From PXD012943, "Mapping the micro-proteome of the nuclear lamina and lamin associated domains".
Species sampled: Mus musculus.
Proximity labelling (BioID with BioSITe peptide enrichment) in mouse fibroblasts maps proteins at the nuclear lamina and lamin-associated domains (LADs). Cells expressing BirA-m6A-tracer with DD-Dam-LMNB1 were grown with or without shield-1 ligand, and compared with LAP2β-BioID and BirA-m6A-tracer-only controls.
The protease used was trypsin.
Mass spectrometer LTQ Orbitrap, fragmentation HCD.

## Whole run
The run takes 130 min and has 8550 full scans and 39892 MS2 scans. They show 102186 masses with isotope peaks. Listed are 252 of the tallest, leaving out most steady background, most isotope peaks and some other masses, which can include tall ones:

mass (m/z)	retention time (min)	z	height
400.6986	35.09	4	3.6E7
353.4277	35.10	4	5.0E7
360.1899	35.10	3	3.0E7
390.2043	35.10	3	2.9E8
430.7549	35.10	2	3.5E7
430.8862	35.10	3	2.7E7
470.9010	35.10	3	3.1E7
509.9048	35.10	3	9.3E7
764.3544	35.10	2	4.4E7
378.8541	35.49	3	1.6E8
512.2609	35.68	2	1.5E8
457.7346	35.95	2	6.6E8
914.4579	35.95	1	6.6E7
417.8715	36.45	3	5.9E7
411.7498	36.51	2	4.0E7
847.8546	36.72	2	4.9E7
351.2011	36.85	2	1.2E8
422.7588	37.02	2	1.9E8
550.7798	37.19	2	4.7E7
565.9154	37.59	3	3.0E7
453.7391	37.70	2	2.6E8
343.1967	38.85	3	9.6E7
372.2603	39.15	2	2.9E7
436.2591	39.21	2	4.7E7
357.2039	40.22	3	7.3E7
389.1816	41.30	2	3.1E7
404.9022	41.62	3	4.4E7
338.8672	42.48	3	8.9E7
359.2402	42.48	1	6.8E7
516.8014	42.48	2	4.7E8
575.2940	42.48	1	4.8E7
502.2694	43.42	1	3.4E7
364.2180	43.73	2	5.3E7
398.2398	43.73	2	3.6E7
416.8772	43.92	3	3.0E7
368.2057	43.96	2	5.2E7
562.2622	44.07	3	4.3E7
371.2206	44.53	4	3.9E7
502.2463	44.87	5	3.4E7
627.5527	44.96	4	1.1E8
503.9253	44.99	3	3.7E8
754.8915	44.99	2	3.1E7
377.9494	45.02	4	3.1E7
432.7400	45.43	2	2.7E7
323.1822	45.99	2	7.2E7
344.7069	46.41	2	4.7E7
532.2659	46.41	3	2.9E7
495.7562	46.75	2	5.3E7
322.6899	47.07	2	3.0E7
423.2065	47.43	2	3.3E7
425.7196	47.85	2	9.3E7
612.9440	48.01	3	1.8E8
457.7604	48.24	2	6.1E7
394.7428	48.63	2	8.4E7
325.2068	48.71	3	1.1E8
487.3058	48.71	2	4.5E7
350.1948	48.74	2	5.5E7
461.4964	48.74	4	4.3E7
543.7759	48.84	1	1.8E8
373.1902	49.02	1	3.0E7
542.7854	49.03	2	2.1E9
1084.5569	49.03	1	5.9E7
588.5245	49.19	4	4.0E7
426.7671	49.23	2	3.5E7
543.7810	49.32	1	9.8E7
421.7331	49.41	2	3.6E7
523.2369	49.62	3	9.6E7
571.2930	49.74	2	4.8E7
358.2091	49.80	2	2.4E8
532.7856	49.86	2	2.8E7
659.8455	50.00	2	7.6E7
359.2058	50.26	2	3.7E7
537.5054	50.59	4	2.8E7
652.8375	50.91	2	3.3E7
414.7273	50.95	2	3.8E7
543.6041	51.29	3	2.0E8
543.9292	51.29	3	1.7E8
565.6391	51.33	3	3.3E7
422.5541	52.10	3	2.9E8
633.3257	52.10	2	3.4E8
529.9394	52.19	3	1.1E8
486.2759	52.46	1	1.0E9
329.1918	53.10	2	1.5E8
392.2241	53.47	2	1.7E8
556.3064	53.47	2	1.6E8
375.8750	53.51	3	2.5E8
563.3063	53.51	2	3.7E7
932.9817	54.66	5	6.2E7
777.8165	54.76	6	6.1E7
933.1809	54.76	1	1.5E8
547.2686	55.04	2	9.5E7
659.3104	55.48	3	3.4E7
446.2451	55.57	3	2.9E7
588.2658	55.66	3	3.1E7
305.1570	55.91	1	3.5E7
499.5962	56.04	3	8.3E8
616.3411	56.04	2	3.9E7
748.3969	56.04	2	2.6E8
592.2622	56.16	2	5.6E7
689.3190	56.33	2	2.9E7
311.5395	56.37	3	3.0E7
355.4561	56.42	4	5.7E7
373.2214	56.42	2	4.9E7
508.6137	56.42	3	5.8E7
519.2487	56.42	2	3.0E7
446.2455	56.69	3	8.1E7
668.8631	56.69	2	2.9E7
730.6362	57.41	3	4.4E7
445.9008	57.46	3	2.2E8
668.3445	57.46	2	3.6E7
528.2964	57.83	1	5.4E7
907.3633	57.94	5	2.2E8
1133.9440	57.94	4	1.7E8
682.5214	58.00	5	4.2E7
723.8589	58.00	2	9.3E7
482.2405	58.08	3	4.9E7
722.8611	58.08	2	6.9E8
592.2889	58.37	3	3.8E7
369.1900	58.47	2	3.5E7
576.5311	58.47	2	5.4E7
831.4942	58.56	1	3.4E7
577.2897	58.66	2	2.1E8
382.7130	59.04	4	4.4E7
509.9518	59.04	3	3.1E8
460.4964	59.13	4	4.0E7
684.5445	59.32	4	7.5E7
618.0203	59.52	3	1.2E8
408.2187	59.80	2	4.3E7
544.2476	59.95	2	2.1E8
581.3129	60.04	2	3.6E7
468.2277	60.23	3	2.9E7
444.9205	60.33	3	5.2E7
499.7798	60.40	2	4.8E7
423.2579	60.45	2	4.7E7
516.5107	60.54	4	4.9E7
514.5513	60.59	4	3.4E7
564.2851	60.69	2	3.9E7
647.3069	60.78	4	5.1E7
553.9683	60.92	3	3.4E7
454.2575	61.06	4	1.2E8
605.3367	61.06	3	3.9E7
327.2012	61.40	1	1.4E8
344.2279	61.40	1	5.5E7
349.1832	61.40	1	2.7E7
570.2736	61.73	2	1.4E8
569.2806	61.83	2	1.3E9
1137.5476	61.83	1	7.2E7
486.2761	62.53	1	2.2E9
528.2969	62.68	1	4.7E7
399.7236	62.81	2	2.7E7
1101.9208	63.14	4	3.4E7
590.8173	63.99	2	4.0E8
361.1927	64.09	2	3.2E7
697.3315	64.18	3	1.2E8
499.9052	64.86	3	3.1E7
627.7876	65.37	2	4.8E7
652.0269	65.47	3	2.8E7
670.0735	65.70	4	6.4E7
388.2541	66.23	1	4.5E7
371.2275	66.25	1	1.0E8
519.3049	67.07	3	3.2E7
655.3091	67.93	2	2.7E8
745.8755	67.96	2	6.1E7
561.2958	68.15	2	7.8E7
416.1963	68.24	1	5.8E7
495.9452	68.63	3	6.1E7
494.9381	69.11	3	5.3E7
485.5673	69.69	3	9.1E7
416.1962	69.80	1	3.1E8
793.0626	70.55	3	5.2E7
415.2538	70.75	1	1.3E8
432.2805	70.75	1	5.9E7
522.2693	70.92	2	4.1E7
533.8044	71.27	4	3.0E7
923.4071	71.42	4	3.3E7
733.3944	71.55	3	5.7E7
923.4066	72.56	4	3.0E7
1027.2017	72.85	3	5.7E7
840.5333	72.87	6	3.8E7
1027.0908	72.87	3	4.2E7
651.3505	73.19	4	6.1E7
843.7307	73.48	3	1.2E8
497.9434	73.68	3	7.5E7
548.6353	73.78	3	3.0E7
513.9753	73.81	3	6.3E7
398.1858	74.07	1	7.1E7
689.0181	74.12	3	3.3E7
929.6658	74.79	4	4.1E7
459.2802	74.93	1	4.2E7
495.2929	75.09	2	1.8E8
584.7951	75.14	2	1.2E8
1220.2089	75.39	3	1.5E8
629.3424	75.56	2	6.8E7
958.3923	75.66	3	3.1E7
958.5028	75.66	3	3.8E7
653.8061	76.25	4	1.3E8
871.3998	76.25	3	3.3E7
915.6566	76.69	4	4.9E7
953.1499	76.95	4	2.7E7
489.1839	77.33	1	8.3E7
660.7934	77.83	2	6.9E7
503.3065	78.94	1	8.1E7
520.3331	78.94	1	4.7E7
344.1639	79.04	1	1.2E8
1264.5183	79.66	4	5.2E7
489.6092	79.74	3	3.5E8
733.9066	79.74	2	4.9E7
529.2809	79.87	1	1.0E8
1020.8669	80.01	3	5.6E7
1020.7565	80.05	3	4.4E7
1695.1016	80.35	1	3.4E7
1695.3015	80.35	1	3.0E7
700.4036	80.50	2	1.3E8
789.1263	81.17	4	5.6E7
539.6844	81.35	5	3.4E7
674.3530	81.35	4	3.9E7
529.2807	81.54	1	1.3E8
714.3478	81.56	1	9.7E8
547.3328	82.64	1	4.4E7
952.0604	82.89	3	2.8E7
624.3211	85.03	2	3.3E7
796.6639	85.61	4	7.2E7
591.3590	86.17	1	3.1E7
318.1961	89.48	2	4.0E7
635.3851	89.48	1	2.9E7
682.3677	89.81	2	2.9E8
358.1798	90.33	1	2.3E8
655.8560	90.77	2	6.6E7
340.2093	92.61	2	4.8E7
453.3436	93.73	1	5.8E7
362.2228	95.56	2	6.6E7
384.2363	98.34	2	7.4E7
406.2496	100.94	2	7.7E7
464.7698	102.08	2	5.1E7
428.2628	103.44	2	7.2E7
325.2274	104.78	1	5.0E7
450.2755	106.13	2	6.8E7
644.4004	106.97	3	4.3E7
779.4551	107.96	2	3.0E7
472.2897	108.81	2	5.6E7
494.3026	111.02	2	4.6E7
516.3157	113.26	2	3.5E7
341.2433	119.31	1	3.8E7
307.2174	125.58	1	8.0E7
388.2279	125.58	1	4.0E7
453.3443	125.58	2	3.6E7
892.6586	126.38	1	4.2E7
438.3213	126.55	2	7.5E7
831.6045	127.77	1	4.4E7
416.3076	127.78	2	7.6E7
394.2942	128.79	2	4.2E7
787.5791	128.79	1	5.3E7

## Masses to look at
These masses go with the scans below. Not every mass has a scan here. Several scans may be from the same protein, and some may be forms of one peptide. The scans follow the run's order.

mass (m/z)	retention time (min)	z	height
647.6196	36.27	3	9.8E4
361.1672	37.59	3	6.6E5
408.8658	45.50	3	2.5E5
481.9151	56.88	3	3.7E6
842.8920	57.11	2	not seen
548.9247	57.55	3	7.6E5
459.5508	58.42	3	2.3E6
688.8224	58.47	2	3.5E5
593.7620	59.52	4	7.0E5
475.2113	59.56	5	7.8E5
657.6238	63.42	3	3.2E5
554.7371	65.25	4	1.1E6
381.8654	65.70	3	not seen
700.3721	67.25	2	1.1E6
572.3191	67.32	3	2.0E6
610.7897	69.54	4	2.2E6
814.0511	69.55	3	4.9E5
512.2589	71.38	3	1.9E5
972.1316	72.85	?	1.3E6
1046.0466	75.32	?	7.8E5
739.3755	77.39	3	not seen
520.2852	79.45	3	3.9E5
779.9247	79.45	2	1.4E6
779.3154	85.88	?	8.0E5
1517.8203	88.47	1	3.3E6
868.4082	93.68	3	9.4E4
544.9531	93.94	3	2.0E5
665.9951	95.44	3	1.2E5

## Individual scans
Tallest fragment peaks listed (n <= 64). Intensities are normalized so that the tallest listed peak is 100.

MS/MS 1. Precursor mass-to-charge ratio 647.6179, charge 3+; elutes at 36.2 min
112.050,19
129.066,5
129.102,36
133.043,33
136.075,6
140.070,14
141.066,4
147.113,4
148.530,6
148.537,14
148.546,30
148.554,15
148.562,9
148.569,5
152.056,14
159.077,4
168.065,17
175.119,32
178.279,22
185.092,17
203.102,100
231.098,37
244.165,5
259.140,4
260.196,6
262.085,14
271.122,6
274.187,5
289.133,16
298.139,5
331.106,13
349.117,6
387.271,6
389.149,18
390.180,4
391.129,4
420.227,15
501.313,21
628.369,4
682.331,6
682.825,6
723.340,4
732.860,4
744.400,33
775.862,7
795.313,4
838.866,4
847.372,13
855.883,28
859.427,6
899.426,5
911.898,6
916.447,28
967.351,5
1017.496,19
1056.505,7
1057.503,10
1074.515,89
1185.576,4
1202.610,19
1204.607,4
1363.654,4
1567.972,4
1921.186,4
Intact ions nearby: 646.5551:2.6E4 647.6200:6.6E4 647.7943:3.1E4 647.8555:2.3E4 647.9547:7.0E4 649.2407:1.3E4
Rank 1: TEC(+57.02)STC(+57.02)KGTGDNENLVR, very high, 99%
Matched peaks: [(133.04, "imm(C(cam))"), (141.07, "int. GT-H2O"), (159.08, "int. GT"), (175.12, "y1"), (203.10, "a2"), (231.10, "b2"), (262.09, "int. TC(+57.02)"), (274.19, "y2"), (289.13, "int. C(+57.02)K"), (331.11, "int. C(+57.02)ST-H2O"), (349.12, "int. C(+57.02)ST"), (387.27, "y3"), (390.18, "int. TC(+57.02)K"), (391.13, "b3"), (501.31, "y4"), (723.34, "y13-H2O²⁺"), (744.40, "y6"), (775.86, "y14²⁺"), (847.37, "y15-NH3²⁺"), (855.88, "y15²⁺"), (859.43, "y7"), (899.43, "y8-NH3"), (916.45, "y8"), (1017.50, "y9"), (1056.51, "y10-H2O"), (1074.52, "y10"), (1185.58, "y11-NH3"), (1202.61, "y11")]

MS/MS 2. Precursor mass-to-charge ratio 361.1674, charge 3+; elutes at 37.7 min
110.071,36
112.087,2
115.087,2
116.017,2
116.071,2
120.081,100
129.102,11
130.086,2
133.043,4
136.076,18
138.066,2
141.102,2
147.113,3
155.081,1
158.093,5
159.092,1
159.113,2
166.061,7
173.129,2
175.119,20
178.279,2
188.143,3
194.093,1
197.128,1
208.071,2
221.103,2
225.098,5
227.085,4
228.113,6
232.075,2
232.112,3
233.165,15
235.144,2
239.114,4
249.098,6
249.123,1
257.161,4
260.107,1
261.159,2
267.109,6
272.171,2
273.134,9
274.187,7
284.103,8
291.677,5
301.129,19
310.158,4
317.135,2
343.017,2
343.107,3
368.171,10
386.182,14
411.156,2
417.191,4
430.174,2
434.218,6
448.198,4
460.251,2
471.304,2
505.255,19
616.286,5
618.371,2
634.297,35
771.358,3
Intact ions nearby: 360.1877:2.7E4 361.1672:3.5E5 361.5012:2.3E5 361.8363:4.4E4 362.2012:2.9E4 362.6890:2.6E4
Rank 1: FYHEAC(+57.02)VR, very high, 99%
Matched peaks: [(110.07, "imm(H)"), (112.09, "imm(R-NH3)"), (120.08, "imm(F)"), (133.04, "imm(C(cam))"), (136.08, "imm(Y)"), (158.09, "y1-NH3"), (175.12, "y1"), (232.08, "int. AC(+57.02)"), (232.11, "int. C(+57.02)V-CO"), (239.11, "int. HE-CO"), (249.10, "int. HE-H2O"), (257.16, "y2-NH3"), (260.11, "int. C(+57.02)V"), (267.11, "int. HE"), (273.13, "int. YH-CO"), (274.19, "y2"), (301.13, "int. YH"), (386.18, "y6²⁺"), (417.19, "y3-NH3"), (430.17, "int. YHE"), (434.22, "y3"), (448.20, "b3"), (505.26, "y4"), (616.29, "y5-H2O"), (634.30, "y5"), (771.36, "y6")]

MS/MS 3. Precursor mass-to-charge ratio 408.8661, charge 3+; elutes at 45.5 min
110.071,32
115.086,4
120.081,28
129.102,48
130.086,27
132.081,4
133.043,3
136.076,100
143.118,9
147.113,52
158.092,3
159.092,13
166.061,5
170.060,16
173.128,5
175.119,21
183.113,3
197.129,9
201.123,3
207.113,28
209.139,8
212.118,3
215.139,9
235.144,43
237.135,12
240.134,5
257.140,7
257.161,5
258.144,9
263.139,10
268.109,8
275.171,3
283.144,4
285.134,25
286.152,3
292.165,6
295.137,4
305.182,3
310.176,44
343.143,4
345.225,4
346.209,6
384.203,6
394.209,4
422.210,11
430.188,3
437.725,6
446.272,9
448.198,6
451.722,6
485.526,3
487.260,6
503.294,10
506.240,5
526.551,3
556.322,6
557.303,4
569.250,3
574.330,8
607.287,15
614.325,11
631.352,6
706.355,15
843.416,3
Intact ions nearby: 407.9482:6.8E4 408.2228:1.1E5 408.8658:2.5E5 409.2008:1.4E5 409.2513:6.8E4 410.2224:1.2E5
Rank 1: AYFHVTC(+57.02)AQK, very high, 99%
Matched peaks: [(110.07, "imm(H)"), (120.08, "imm(F)"), (129.10, "y1-H2O"), (130.09, "y1-NH3"), (133.04, "imm(C(cam))"), (136.08, "imm(Y)"), (147.11, "y1"), (173.13, "int. VT-CO"), (183.11, "int. VT-H2O"), (201.12, "int. VT"), (207.11, "a2"), (209.14, "int. HV-CO"), (237.14, "int. HV"), (257.14, "int. FH-CO"), (257.16, "y2-H2O"), (258.14, "y2-NH3"), (275.17, "y2"), (285.13, "int. FH"), (346.21, "y3"), (384.20, "int. FHV"), (422.21, "y7²⁺"), (448.20, "int. YFH"), (506.24, "y4"), (607.29, "y5"), (706.36, "y6"), (843.42, "y7")]

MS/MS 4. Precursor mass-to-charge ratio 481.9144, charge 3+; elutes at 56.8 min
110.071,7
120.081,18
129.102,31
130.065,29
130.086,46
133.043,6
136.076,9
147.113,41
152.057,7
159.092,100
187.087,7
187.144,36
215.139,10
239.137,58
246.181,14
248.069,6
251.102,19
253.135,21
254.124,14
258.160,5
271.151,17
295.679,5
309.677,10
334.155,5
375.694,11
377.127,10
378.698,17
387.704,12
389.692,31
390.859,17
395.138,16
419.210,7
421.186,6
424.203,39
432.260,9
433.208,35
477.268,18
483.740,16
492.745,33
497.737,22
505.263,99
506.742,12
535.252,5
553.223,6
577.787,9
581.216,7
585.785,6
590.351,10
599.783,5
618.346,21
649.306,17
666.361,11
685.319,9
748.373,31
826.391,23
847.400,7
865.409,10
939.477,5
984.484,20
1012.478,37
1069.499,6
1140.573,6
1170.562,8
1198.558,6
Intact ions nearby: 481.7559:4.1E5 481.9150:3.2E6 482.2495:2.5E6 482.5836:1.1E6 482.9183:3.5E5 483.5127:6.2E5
Rank 1: NRPHIC(+57.02)SFWVK, very high, 99%
Matched peaks: [(110.07, "imm(H)"), (120.08, "imm(F)"), (129.10, "y1-H2O"), (130.09, "y1-NH3"), (133.04, "imm(C(cam))"), (147.11, "y1"), (159.09, "imm(W)"), (246.18, "y2"), (248.07, "int. C(+57.02)S"), (253.14, "b4²⁺"), (254.12, "b2-NH3"), (271.15, "b2"), (309.68, "b5²⁺"), (334.16, "int. FW"), (377.13, "int. C(+57.02)SF-H2O"), (389.69, "b6²⁺"), (395.14, "int. C(+57.02)SF"), (421.19, "int. SFW"), (424.20, "b7-H2O²⁺"), (432.26, "y3"), (433.21, "b7²⁺"), (477.27, "a4"), (497.74, "b8-H2O²⁺"), (505.26, "b4"), (506.74, "b8²⁺"), (581.22, "int. C(+57.02)SFW"), (590.35, "a5"), (599.78, "b9²⁺"), (618.35, "b5"), (666.36, "y5"), (826.39, "y6"), (847.40, "b7-H2O"), (865.41, "b7"), (939.48, "y7"), (984.48, "a8"), (1012.48, "b8"), (1170.56, "a9"), (1198.56, "b9")]

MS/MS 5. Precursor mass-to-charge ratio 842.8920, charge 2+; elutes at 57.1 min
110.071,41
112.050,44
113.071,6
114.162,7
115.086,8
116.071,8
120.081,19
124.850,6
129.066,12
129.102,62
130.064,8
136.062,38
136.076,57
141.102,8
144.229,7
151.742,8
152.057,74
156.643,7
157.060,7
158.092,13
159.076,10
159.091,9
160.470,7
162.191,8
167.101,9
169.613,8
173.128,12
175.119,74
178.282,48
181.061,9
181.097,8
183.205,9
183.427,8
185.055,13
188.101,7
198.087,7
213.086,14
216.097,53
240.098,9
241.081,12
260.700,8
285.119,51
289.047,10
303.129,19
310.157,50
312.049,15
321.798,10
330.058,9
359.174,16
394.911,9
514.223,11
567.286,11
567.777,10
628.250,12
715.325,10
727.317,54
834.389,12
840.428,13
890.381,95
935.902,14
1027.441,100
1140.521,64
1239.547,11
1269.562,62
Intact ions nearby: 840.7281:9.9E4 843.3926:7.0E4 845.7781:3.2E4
Rank 1: TNSIELHYC(+57.02)TGAYR, very high, 99%
Matched peaks: [(110.07, "imm(H)"), (129.07, "int. GA"), (136.08, "imm(Y)"), (158.09, "y1-NH3"), (159.08, "int. TG"), (175.12, "y1"), (188.10, "a2"), (198.09, "b2-H2O"), (216.10, "b2"), (285.12, "b3-H2O"), (303.13, "b3"), (514.22, "y8²⁺"), (567.29, "y5"), (727.32, "y6"), (890.38, "y7"), (1027.44, "y8"), (1140.52, "y9"), (1269.56, "y10")]

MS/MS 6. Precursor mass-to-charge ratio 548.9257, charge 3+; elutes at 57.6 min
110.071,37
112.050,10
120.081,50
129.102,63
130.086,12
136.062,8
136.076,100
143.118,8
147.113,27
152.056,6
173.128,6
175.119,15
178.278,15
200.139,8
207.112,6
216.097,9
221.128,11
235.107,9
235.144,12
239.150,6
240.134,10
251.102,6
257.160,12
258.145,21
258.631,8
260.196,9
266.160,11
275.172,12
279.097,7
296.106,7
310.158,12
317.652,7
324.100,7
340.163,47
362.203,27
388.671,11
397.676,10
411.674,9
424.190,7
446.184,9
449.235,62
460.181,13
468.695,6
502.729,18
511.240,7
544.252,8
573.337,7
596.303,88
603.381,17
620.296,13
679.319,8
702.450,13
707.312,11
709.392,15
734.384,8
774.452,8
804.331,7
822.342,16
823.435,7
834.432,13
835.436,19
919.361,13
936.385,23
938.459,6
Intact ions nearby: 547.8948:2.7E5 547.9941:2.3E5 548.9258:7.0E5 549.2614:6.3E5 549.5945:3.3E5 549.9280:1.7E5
Rank 1: HKDYYDNLFSSQK, very high, 99%
Matched peaks: [(110.07, "imm(H)"), (120.08, "imm(F)"), (129.10, "y1-H2O"), (130.09, "y1-NH3"), (136.08, "imm(Y)"), (147.11, "y1"), (207.11, "int. FS-CO"), (216.10, "int. SQ"), (235.11, "int. FS"), (251.10, "int. DY-CO"), (257.16, "y2-H2O"), (258.15, "y2-NH3"), (266.16, "b2"), (275.17, "y2"), (279.10, "int. DY"), (362.20, "y3"), (411.67, "b6²⁺"), (449.24, "y4"), (460.18, "b7-NH3²⁺"), (468.70, "b7²⁺"), (544.25, "b4"), (596.30, "y5"), (679.32, "a5"), (707.31, "b5"), (709.39, "y6"), (804.33, "b6-H2O"), (822.34, "b6"), (823.44, "y7"), (919.36, "b7-NH3"), (936.39, "b7"), (938.46, "y8")]

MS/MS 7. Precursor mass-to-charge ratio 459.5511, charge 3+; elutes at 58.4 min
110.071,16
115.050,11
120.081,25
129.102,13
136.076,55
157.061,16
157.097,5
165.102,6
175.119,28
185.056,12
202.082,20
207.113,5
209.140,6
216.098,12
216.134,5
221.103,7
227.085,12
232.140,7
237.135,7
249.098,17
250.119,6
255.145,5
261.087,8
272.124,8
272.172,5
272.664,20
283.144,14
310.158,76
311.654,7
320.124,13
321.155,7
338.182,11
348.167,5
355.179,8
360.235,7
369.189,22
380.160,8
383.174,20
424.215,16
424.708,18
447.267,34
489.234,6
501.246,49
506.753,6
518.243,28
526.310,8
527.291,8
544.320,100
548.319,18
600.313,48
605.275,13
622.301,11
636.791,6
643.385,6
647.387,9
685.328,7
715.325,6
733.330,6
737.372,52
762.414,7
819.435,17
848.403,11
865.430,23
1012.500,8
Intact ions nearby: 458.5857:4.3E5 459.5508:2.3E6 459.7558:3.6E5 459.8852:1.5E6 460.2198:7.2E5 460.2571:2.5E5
Rank 1: SNYFQHVYYR, very high, 99%
Matched peaks: [(110.07, "imm(H)"), (120.08, "imm(F)"), (136.08, "imm(Y)"), (175.12, "y1"), (185.06, "b2-NH3"), (202.08, "b2"), (209.14, "int. HV-CO"), (237.14, "int. HV"), (321.16, "y2-NH3"), (338.18, "y2"), (369.19, "y5²⁺"), (380.16, "b6-H2O²⁺"), (424.71, "y6-NH3²⁺"), (501.25, "y3"), (506.75, "y7²⁺"), (600.31, "y4"), (636.79, "y9-NH3²⁺"), (737.37, "y5"), (848.40, "y6-NH3"), (865.43, "y6"), (1012.50, "y7")]

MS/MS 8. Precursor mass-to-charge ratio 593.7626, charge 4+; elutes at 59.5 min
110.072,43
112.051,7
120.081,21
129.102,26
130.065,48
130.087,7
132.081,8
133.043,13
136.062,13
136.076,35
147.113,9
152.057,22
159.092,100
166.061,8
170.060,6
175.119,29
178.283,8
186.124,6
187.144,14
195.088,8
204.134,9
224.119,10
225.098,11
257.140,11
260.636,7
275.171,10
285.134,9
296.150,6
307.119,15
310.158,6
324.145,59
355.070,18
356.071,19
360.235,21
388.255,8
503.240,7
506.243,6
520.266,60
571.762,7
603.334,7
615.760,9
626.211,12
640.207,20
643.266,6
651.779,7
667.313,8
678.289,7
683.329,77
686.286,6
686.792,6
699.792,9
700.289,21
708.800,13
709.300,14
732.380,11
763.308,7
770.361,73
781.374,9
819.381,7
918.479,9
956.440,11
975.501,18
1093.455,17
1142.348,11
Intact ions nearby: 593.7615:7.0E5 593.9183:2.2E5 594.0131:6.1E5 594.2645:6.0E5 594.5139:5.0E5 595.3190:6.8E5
Rank 1: WHTGERPFMC(+57.02)NWSYC(+57.02)GKR, very high, 99%
Matched peaks: [(110.07, "imm(H)"), (120.08, "imm(F)"), (133.04, "imm(C(cam))"), (136.08, "imm(Y)"), (159.09, "imm(W)"), (175.12, "y1"), (186.12, "int. GK"), (260.64, "y4²⁺"), (296.15, "a2"), (324.15, "b2"), (360.24, "y3"), (503.24, "y4-NH3"), (506.24, "b8²⁺"), (520.27, "y4"), (571.76, "b9²⁺"), (615.76, "y9²⁺"), (643.27, "b10-NH3²⁺"), (651.78, "b10²⁺"), (683.33, "y5"), (699.79, "b11-H2O²⁺"), (700.29, "b11-NH3²⁺"), (708.80, "b11²⁺"), (709.30, "b11²⁺ isotope"), (770.36, "y6"), (956.44, "y7")]

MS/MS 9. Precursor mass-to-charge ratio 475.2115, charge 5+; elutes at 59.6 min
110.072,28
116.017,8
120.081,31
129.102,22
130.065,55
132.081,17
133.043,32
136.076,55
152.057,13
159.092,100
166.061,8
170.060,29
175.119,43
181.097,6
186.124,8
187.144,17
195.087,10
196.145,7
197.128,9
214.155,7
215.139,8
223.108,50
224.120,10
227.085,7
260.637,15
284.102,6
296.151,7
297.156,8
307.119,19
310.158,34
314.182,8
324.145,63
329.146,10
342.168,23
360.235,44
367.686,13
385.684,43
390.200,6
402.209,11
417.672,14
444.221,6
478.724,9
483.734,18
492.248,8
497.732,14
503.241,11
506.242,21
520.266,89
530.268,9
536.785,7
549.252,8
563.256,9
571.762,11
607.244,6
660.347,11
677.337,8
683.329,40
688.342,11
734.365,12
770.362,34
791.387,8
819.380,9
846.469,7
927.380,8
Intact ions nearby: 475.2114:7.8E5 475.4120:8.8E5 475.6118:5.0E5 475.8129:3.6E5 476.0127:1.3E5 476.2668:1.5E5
The same neutral mass as scan 8, in a different charge state and at about the same time. Recurring here: that scan's b8²⁺, b9²⁺, y1, y3, y4, y4²⁺, y5 and y6.
Rank 1: WHTGERPFMC(+57.02)NWSYC(+57.02)GKR, very high, 99%
Matched peaks: [(110.07, "imm(H)"), (120.08, "imm(F)"), (133.04, "imm(C(cam))"), (136.08, "imm(Y)"), (159.09, "imm(W)"), (175.12, "y1"), (186.12, "int. GK"), (260.64, "y4²⁺"), (296.15, "a2"), (324.15, "b2"), (342.17, "y5²⁺"), (360.24, "y3"), (385.68, "y6²⁺"), (444.22, "int. TGER"), (478.72, "y7²⁺"), (497.73, "b8-NH3²⁺"), (503.24, "y4-NH3"), (506.24, "b8²⁺"), (520.27, "y4"), (530.27, "int. ERPF"), (563.26, "b9-NH3²⁺"), (571.76, "b9²⁺"), (607.24, "y9-NH3²⁺"), (683.33, "y5"), (770.36, "y6")]

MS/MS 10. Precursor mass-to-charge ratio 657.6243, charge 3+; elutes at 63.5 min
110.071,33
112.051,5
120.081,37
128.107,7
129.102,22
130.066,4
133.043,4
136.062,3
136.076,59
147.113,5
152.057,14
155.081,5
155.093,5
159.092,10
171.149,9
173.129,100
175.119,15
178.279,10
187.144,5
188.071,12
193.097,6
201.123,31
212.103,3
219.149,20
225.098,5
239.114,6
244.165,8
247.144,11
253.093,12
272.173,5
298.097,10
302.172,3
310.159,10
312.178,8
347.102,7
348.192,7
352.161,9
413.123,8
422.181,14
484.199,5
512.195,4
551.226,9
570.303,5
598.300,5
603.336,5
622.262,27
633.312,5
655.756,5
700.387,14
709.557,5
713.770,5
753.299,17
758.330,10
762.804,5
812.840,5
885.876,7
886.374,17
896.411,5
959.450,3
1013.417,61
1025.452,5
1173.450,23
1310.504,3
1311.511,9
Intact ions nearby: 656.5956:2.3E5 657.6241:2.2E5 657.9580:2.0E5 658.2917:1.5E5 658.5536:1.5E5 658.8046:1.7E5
Rank 1: TVFVVDHC(+57.02)PYMAESC(+57.02)R, very high, 99%
Matched peaks: [(110.07, "imm(H)"), (120.08, "imm(F)"), (133.04, "imm(C(cam))"), (136.08, "imm(Y)"), (173.13, "a2"), (175.12, "y1"), (201.12, "b2"), (219.15, "int. VF-CO"), (225.10, "int. DH-CO"), (247.14, "int. VF"), (253.09, "int. DH"), (298.10, "int. HC(+57.02)"), (348.19, "b3"), (352.16, "int. VDH"), (413.12, "int. DHC(+57.02)"), (422.18, "y3"), (512.20, "int. VDHC(+57.02)"), (551.23, "y4"), (622.26, "y5"), (655.76, "y10²⁺"), (753.30, "y6"), (762.80, "y12²⁺"), (885.88, "y14²⁺"), (1013.42, "y8"), (1173.45, "y9"), (1310.50, "y10")]

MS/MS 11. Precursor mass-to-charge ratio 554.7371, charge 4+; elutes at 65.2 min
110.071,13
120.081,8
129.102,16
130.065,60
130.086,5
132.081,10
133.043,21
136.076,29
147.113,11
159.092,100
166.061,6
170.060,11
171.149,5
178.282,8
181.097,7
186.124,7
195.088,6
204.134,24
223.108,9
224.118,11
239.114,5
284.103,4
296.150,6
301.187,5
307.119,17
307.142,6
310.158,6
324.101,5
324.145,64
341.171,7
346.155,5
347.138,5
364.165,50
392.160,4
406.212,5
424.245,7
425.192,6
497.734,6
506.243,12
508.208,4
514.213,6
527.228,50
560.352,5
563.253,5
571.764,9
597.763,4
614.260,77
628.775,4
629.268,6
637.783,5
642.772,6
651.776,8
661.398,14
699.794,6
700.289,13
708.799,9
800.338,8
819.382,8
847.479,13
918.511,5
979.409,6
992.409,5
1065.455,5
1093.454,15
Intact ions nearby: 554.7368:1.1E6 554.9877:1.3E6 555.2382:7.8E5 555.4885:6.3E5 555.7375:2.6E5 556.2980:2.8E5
Relative to scan 9, this peptide measures about 156.10 Da lighter. Recurring here: that scan's b2, b8²⁺ and b9²⁺. Moved by the same mass: that scan's y3 to 204.13 (y2 here), y4 to 364.17 (y3 here), y5 to 527.23 (y4 here), y6 to 614.26 (y5 here).
Rank 1: WHTGERPFMC(+57.02)NWSYC(+57.02)GK, very high, 99%
Matched peaks: [(110.07, "imm(H)"), (120.08, "imm(F)"), (129.10, "y1-H2O"), (130.09, "y1-NH3"), (133.04, "imm(C(cam))"), (136.08, "imm(Y)"), (147.11, "y1"), (159.09, "imm(W)"), (186.12, "y2-H2O"), (204.13, "y2"), (239.11, "int. HT"), (296.15, "a2"), (324.10, "int. YC(+57.02)"), (324.15, "b2"), (346.16, "y3-H2O"), (347.14, "y3-NH3"), (364.17, "y3"), (392.16, "y6-NH3²⁺"), (425.19, "b3"), (497.73, "b8-NH3²⁺"), (506.24, "b8²⁺"), (527.23, "y4"), (563.25, "b9-NH3²⁺"), (571.76, "b9²⁺"), (614.26, "y5"), (642.77, "b10-H2O²⁺"), (651.78, "b10²⁺"), (699.79, "b11-H2O²⁺"), (700.29, "b11-NH3²⁺"), (708.80, "b11²⁺"), (800.34, "y6")]

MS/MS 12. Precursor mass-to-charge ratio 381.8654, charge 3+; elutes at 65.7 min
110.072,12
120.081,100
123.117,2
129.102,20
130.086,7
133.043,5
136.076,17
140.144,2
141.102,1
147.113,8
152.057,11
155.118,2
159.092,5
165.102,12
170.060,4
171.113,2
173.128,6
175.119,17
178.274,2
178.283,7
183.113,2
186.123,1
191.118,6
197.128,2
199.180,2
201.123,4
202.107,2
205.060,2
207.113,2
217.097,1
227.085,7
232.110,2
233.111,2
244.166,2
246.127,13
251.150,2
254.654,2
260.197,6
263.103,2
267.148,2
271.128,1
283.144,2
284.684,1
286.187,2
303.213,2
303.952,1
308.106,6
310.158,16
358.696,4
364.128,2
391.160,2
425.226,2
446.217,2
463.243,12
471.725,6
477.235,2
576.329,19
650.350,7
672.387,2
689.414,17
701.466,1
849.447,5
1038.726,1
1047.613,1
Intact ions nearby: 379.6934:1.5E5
Rank 1: FFC(+57.02)LLC(+57.02)KR, very high, 99%
Matched peaks: [(120.08, "imm(F)"), (133.04, "imm(C(cam))"), (175.12, "y1"), (267.15, "a2"), (286.19, "y2-NH3"), (303.21, "y2"), (308.11, "int. FC(+57.02)"), (425.23, "y6²⁺"), (446.22, "y3-NH3"), (463.24, "y3"), (576.33, "y4"), (672.39, "y5-NH3"), (689.41, "y5"), (849.45, "y6")]

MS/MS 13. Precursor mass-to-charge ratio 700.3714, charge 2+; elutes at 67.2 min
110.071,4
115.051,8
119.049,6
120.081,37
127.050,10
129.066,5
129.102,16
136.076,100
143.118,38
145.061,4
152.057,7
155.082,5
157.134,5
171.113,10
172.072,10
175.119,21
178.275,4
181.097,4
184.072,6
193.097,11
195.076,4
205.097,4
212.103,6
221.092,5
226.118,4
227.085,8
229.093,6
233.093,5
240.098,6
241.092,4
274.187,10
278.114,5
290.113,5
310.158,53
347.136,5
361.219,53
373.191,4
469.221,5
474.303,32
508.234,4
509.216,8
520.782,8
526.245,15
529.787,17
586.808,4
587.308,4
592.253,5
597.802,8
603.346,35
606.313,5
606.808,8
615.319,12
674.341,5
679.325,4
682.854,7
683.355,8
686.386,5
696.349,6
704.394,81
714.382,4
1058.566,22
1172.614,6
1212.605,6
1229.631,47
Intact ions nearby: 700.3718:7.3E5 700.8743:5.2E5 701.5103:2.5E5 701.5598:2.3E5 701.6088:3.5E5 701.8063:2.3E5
Rank 1: GIGNK(+226.08)TEISVR, high, 90%
Matched peaks: [(143.12, "a2"), (171.11, "b2"), (172.07, "int. GN"), (175.12, "y1"), (274.19, "y2"), (361.22, "y3"), (469.22, "int. NK(+226.08)"), (474.30, "y4"), (520.78, "y7-H2O²⁺"), (526.25, "int. GNK(+226.08)"), (529.79, "y7²⁺"), (586.81, "y8²⁺"), (587.31, "y8²⁺ isotope"), (603.35, "y5"), (606.31, "y9-H2O²⁺"), (606.81, "y9-NH3²⁺"), (615.32, "y9²⁺"), (679.33, "b5-NH3"), (686.39, "y6-H2O"), (696.35, "b5"), (704.39, "y6"), (1058.57, "y7"), (1172.61, "y8"), (1212.61, "y9-NH3"), (1229.63, "y9")]

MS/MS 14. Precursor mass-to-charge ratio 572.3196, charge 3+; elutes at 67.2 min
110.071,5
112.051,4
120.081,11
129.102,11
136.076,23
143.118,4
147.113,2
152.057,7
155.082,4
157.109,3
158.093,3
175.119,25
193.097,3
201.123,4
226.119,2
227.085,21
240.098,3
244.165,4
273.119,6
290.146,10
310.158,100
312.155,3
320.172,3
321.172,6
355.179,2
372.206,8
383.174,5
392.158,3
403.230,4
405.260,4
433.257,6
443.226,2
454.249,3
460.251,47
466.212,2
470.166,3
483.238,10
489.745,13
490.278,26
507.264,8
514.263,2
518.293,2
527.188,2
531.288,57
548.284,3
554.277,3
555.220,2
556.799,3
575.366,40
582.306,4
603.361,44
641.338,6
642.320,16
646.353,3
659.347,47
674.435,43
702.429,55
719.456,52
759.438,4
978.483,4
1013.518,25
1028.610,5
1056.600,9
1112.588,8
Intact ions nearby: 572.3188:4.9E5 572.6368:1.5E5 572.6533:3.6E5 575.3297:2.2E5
Rank 1: RYIGIVK(+226.08)QAGLDR, high, 90%
Matched peaks: [(136.08, "imm(Y)"), (157.11, "y1-H2O"), (158.09, "y1-NH3"), (175.12, "y1"), (273.12, "y2-NH3"), (290.15, "y2"), (320.17, "b2"), (321.17, "y6-H2O²⁺"), (403.23, "y3"), (405.26, "a3"), (433.26, "b3"), (443.23, "y4-NH3"), (454.25, "int. VK(+226.08)"), (460.25, "y4"), (483.24, "int. K(+226.08)Q"), (490.28, "b4"), (507.26, "y7²⁺"), (514.26, "y5-NH3"), (531.29, "y5"), (548.28, "y8-NH3²⁺"), (554.28, "int. K(+226.08)QA"), (556.80, "y8²⁺"), (575.37, "a5"), (582.31, "int. VK(+226.08)Q"), (603.36, "b5"), (641.34, "y6-H2O"), (642.32, "y6-NH3"), (659.35, "y6"), (674.44, "a6"), (702.43, "b6"), (1013.52, "y7"), (1028.61, "a7"), (1056.60, "b7"), (1112.59, "y8")]

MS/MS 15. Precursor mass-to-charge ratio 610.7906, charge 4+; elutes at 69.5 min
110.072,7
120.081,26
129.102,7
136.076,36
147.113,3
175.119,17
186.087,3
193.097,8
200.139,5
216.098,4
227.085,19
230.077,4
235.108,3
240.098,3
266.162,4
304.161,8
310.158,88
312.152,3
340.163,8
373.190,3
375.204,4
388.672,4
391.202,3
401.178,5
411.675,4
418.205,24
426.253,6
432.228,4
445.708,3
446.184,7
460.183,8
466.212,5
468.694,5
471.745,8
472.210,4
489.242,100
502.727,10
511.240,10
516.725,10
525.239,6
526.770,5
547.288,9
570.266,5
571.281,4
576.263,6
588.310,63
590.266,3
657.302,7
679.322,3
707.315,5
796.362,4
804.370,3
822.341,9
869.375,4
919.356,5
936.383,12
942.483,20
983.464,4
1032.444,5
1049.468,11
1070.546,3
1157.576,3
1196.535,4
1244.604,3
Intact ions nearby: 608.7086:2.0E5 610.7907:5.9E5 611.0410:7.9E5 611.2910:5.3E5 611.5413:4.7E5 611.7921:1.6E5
Compared with scan 6, this peptide measures about 795.38 Da heavier. Shared peaks include scan 6's b2, b5, b6, b6²⁺, b7 and b7²⁺. Shifted by that mass: scan 6's y1 to 942.48 (y6 here), y2 to 1070.55 (y7 here), y3 to 1157.58 (y8 here), y4 to 1244.60 (y9 here).
Rank 1: HKDYYDNLFSSQK(+226.08)VANER, high, 90%
Matched peaks: [(110.07, "imm(H)"), (120.08, "imm(F)"), (136.08, "imm(Y)"), (175.12, "y1"), (186.09, "int. AN"), (216.10, "int. SQ"), (230.08, "int. DN"), (235.11, "int. FS"), (266.16, "b2"), (304.16, "y2"), (375.20, "int. NLF"), (401.18, "y3-NH3"), (411.68, "b6²⁺"), (418.21, "y3"), (460.18, "b7-NH3²⁺"), (468.69, "b7²⁺"), (471.75, "y6²⁺"), (472.21, "y4-NH3"), (489.24, "y4"), (516.73, "b8-NH3²⁺"), (525.24, "b8²⁺"), (526.77, "y7-H2O²⁺"), (570.27, "int. SQK(+226.08)"), (571.28, "y5-NH3"), (588.31, "y5"), (657.30, "int. SSQK(+226.08)"), (679.32, "a5"), (707.32, "b5"), (822.34, "b6"), (919.36, "b7-NH3"), (936.38, "b7"), (942.48, "y6"), (1032.44, "b8-NH3"), (1049.47, "b8"), (1070.55, "y7"), (1157.58, "y8"), (1196.54, "b9"), (1244.60, "y9")]

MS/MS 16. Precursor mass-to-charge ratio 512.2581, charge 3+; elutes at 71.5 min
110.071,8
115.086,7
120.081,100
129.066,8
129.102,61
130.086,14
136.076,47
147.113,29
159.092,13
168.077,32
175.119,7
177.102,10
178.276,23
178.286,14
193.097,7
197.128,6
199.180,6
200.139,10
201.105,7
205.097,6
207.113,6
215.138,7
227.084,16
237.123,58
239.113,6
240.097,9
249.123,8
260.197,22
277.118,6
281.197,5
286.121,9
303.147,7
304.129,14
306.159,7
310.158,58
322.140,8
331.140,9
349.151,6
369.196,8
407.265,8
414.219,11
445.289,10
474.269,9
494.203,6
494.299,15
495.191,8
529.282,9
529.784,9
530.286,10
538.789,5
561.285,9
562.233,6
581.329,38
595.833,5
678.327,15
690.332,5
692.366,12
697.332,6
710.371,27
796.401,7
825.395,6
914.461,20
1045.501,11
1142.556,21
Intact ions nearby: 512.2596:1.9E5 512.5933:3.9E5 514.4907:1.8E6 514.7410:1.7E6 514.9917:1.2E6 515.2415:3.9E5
Rank 1: TYKPMGFESSFLK, very high, 99%
Matched peaks: [(120.08, "imm(F)"), (129.10, "y1-H2O"), (130.09, "y1-NH3"), (136.08, "imm(Y)"), (147.11, "y1"), (177.10, "int. GF-CO"), (205.10, "int. GF"), (237.12, "a2"), (249.12, "int. FE-CO"), (260.20, "y2"), (277.12, "int. FE"), (286.12, "int. PMG"), (304.13, "int. SSF-H2O"), (322.14, "int. SSF"), (407.27, "y3"), (414.22, "int. KPMG"), (494.30, "y4"), (562.23, "int. PMGFE"), (581.33, "y5"), (678.33, "b6"), (692.37, "y6-H2O"), (710.37, "y6"), (825.40, "b7"), (914.46, "y8"), (1045.50, "y9"), (1142.56, "y10")]

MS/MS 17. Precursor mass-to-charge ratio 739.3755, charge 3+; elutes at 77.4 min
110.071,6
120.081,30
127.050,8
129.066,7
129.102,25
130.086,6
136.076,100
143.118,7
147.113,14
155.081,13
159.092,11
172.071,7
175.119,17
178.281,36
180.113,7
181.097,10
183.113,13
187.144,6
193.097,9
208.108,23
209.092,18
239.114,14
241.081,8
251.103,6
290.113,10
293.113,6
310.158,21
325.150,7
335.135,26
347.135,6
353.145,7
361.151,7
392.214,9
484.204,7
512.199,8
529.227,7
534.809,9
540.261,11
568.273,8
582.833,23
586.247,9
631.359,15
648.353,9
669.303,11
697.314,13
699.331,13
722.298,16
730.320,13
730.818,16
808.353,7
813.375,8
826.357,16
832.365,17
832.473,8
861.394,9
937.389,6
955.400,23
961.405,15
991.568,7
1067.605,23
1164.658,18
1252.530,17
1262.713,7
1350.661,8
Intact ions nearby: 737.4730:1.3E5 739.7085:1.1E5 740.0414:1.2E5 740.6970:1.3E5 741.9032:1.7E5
Rank 1: HTSLEEEEPPPVK(+226.08)IAWK, high, 85%
Matched peaks: [(110.07, "imm(H)"), (129.10, "y1-H2O"), (130.09, "y1-NH3"), (147.11, "y1"), (159.09, "imm(W)"), (239.11, "b2"), (568.27, "b5"), (582.83, "y8²⁺"), (631.36, "y9²⁺"), (648.35, "int. PPVK(+226.08)"), (697.31, "b6"), (808.35, "b7-H2O"), (826.36, "b7"), (832.47, "int. PPVK(+226.08)IA"), (937.39, "b8-H2O"), (955.40, "b8"), (1067.61, "y7"), (1164.66, "y8")]

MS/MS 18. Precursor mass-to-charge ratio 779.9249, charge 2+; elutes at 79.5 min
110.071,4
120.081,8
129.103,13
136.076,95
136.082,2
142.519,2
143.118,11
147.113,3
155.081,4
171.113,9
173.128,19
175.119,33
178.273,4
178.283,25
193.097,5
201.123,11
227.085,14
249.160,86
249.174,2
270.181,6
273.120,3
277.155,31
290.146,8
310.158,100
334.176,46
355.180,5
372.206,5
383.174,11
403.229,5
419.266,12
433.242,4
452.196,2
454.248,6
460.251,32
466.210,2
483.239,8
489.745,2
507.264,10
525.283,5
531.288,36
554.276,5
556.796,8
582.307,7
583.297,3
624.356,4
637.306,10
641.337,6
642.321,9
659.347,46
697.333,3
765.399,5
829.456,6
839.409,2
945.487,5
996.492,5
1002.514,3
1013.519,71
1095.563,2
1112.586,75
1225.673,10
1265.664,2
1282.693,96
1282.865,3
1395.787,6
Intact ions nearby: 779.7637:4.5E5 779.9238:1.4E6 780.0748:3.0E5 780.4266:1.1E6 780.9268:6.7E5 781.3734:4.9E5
Relative to scan 14, the neutral mass is about 156.10 Da lighter. The peaks in common include that scan's y3, y4, y5, y6, y7, y7²⁺, y8 and y8²⁺. Moved by the same mass: that scan's b3 to 277.16 (b2 here), b4 to 334.18 (b3 here).
Rank 1: YIGIVK(+226.08)QAGLDR, high, 90%
Matched peaks: [(136.08, "imm(Y)"), (143.12, "int. IG-CO"), (171.11, "int. IG"), (175.12, "y1"), (249.16, "a2"), (270.18, "int. GIV"), (273.12, "y2-NH3"), (277.16, "b2"), (290.15, "y2"), (334.18, "b3"), (403.23, "y3"), (454.25, "int. VK(+226.08)"), (460.25, "y4"), (483.24, "int. K(+226.08)Q"), (507.26, "y7²⁺"), (531.29, "y5"), (554.28, "int. K(+226.08)QA"), (556.80, "y8²⁺"), (582.31, "int. VK(+226.08)Q"), (624.36, "int. GIVK(+226.08)"), (641.34, "y6-H2O"), (642.32, "y6-NH3"), (659.35, "y6"), (996.49, "y7-NH3"), (1013.52, "y7"), (1095.56, "y8-NH3"), (1112.59, "y8"), (1225.67, "y9"), (1265.66, "y10-NH3"), (1282.69, "y10"), (1395.79, "y11")]

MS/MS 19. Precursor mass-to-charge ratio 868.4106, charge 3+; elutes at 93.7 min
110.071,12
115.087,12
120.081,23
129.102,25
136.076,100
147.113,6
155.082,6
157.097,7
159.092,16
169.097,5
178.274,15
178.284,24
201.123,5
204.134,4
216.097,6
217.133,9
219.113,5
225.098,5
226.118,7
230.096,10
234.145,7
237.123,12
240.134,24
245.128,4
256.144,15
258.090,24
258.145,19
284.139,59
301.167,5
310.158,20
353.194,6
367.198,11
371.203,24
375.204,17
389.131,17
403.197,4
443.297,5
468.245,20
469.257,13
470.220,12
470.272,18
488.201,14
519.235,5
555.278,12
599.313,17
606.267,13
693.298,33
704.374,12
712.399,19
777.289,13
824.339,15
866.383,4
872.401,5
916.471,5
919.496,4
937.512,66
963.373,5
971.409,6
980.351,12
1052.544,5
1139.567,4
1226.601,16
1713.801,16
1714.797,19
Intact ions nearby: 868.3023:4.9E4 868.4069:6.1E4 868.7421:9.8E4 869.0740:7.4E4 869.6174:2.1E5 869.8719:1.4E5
Rank 1: VGTYPWWPC(+57.02)MVSSDPQLEVHSK, very high, 99%
Matched peaks: [(110.07, "imm(H)"), (129.10, "a2"), (136.08, "imm(Y)"), (147.11, "y1"), (157.10, "b2"), (159.09, "imm(W)"), (225.10, "int. HS"), (226.12, "int. PQ"), (230.10, "int. PC(+57.02)-CO"), (234.15, "y2"), (240.13, "b3-H2O"), (256.14, "int. PW-CO"), (258.09, "int. PC(+57.02)"), (258.15, "b3"), (284.14, "int. PW"), (353.19, "y3-H2O"), (371.20, "y3"), (389.13, "int. PC(+57.02)M"), (403.20, "b4-H2O"), (468.25, "int. PQLE"), (469.26, "y8²⁺"), (470.22, "int. PWW"), (470.27, "y4"), (488.20, "int. PC(+57.02)MV"), (599.31, "y5"), (704.37, "int. PQLEVH"), (712.40, "y6"), (872.40, "b7-H2O"), (919.50, "y8-H2O"), (937.51, "y8"), (1052.54, "y9"), (1139.57, "y10"), (1226.60, "y11"), (1713.80, "y15"), (1714.80, "y15 isotope")]

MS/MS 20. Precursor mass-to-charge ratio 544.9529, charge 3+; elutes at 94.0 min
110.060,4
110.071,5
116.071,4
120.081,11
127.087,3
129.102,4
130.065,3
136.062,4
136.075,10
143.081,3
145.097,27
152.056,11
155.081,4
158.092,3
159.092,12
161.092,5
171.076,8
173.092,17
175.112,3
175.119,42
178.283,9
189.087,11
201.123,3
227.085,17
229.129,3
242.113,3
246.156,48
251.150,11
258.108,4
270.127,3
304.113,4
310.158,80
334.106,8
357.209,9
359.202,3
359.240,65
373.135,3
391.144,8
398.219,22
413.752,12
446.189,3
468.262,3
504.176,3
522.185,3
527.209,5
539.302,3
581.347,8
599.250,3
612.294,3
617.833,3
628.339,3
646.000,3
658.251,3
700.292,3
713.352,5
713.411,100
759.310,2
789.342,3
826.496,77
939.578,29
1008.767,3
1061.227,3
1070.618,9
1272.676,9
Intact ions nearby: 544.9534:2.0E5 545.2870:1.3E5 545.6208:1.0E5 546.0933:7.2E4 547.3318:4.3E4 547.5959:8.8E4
Rank 1: ATSTSDMLLK(+226.08)LAR, high, 90%
Matched peaks: [(145.10, "a2"), (155.08, "b2-H2O"), (158.09, "y1-NH3"), (161.09, "int. TS-CO"), (171.08, "int. TS-H2O"), (173.09, "b2"), (175.12, "y1"), (189.09, "int. TS"), (229.13, "y2-NH3"), (242.11, "b3-H2O"), (246.16, "y2"), (304.11, "int. TSD"), (334.11, "int. SDM"), (357.21, "y4²⁺"), (359.24, "y3"), (391.14, "int. STSD"), (413.75, "y5²⁺"), (468.26, "int. LK(+226.08)"), (539.30, "int. K(+226.08)LA"), (581.35, "int. LLK(+226.08)"), (713.41, "y4"), (789.34, "b8-H2O"), (826.50, "y5"), (939.58, "y6"), (1070.62, "y7"), (1272.68, "y9")]

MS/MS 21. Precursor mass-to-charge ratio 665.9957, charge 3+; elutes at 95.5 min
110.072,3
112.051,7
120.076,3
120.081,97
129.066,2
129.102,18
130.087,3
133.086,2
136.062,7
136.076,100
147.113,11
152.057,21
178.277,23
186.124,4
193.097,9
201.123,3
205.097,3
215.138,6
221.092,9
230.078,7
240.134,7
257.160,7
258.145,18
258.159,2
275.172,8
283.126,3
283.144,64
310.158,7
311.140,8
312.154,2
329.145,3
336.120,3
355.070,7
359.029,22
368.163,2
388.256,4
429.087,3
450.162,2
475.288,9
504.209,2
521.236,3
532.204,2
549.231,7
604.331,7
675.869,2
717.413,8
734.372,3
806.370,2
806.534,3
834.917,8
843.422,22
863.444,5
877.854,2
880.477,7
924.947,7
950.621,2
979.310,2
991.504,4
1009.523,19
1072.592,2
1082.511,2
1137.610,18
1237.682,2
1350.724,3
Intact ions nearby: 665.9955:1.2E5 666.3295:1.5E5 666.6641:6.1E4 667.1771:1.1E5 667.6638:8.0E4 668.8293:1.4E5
Rank 1: FYGYDNVKEYLESLQK, very high, 99%
Matched peaks: [(120.08, "imm(F)"), (129.10, "y1-H2O"), (130.09, "y1-NH3"), (136.08, "imm(Y)"), (147.11, "y1"), (193.10, "int. YG-CO"), (201.12, "int. SL"), (221.09, "int. YG"), (230.08, "int. DN"), (257.16, "y2-H2O"), (258.15, "y2-NH3"), (275.17, "y2"), (283.14, "a2"), (311.14, "b2"), (329.15, "int. DNV"), (336.12, "int. GYD"), (368.16, "b3"), (388.26, "y3"), (450.16, "int. GYDN"), (475.29, "y4"), (604.33, "y5"), (675.87, "y11²⁺"), (717.41, "y6"), (834.92, "y14-NH3²⁺"), (843.42, "y14²⁺"), (863.44, "y7-NH3"), (880.48, "y7"), (924.95, "y15²⁺"), (991.50, "y8-H2O"), (1009.52, "y8"), (1137.61, "y9"), (1350.72, "y11")]

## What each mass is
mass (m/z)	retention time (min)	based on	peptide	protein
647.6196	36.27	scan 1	TEC(+57.02)STC(+57.02)KGTGDNENLVR	Phf14
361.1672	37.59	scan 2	FYHEAC(+57.02)VR	Nsd3
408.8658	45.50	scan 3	AYFHVTC(+57.02)AQK	Phf14
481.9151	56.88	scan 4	NRPHIC(+57.02)SFWVK	Rbm22
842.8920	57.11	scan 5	TNSIELHYC(+57.02)TGAYR	IntS13
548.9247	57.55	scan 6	HKDYYDNLFSSQK	Rlf
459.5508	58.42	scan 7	SNYFQHVYYR	Rlf
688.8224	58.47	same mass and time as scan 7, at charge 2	SNYFQHVYYR	Rlf
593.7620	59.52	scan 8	WHTGERPFMC(+57.02)NWSYC(+57.02)GKR	Sp1
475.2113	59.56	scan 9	WHTGERPFMC(+57.02)NWSYC(+57.02)GKR	Sp1
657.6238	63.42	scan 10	TVFVVDHC(+57.02)PYMAESC(+57.02)R	IntS13
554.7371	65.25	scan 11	WHTGERPFMC(+57.02)NWSYC(+57.02)GK	Sp1
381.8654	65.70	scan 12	FFC(+57.02)LLC(+57.02)KR	Rlf
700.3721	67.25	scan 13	GIGNK(+226.08)TEISVR	Nsd3
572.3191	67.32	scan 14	RYIGIVK(+226.08)QAGLDR	Hnrnpf
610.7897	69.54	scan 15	HKDYYDNLFSSQK(+226.08)VANER	Rlf
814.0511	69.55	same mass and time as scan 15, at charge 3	HKDYYDNLFSSQK(+226.08)VANER	Rlf
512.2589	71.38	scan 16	TYKPMGFESSFLK	Rlf
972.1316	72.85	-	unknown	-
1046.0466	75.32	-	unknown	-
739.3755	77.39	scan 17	HTSLEEEEPPPVK(+226.08)IAWK	Nsd3
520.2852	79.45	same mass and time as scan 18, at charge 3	YIGIVK(+226.08)QAGLDR	Hnrnpf
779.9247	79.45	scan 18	YIGIVK(+226.08)QAGLDR	Hnrnpf
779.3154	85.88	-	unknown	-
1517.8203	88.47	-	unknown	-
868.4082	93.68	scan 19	VGTYPWWPC(+57.02)MVSSDPQLEVHSK	Nsd3
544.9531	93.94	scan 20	ATSTSDMLLK(+226.08)LAR	Rbm22
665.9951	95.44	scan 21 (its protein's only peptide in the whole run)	FYGYDNVKEYLESLQK	Cdca7l (rests on one peptide)

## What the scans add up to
- Scans 1 and 3: 2 peptides of PHD finger protein 14 (Phf14, Q9D4H9). These scans cover residues 458-467 and 862-878 of its 941 residues.
- Scans 2, 13, 17 and 19: 4 peptides of Histone-lysine N-methyltransferase NSD3 (Nsd3, Q6P2L6). These scans cover residues 278-299, 455-471, 528-538 and 773-780 of its 1439 residues.
- Scans 4 and 20: 2 peptides of Pre-mRNA-splicing factor RBM22 (Rbm22, Q8BHS3). These scans cover residues 140-152 and 160-170 of its 420 residues.
- Scans 5 and 10: 2 peptides of Integrator complex subunit 13 (IntS13, Q8QZV7). These scans cover residues 10-25 and 323-336 of its 732 residues.
- Scans 6, 7, 12, 15 and 16: 5 peptides of Rearranged L-myc fusion sequence (Rlf, A2A7F4). These scans cover residues 554-561, 1452-1479 and 1767-1779 of its 1918 residues.
- Scans 8, 9 and 11: 2 peptides of Transcription factor Sp1 (Sp1, O89090). These scans cover residues 650-667 of its 784 residues.
- Scans 14 and 18: 2 peptides of Heterogeneous nuclear ribonucleoprotein F (Hnrnpf, Q9Z2X1). These scans cover residues 218-230 of its 415 residues.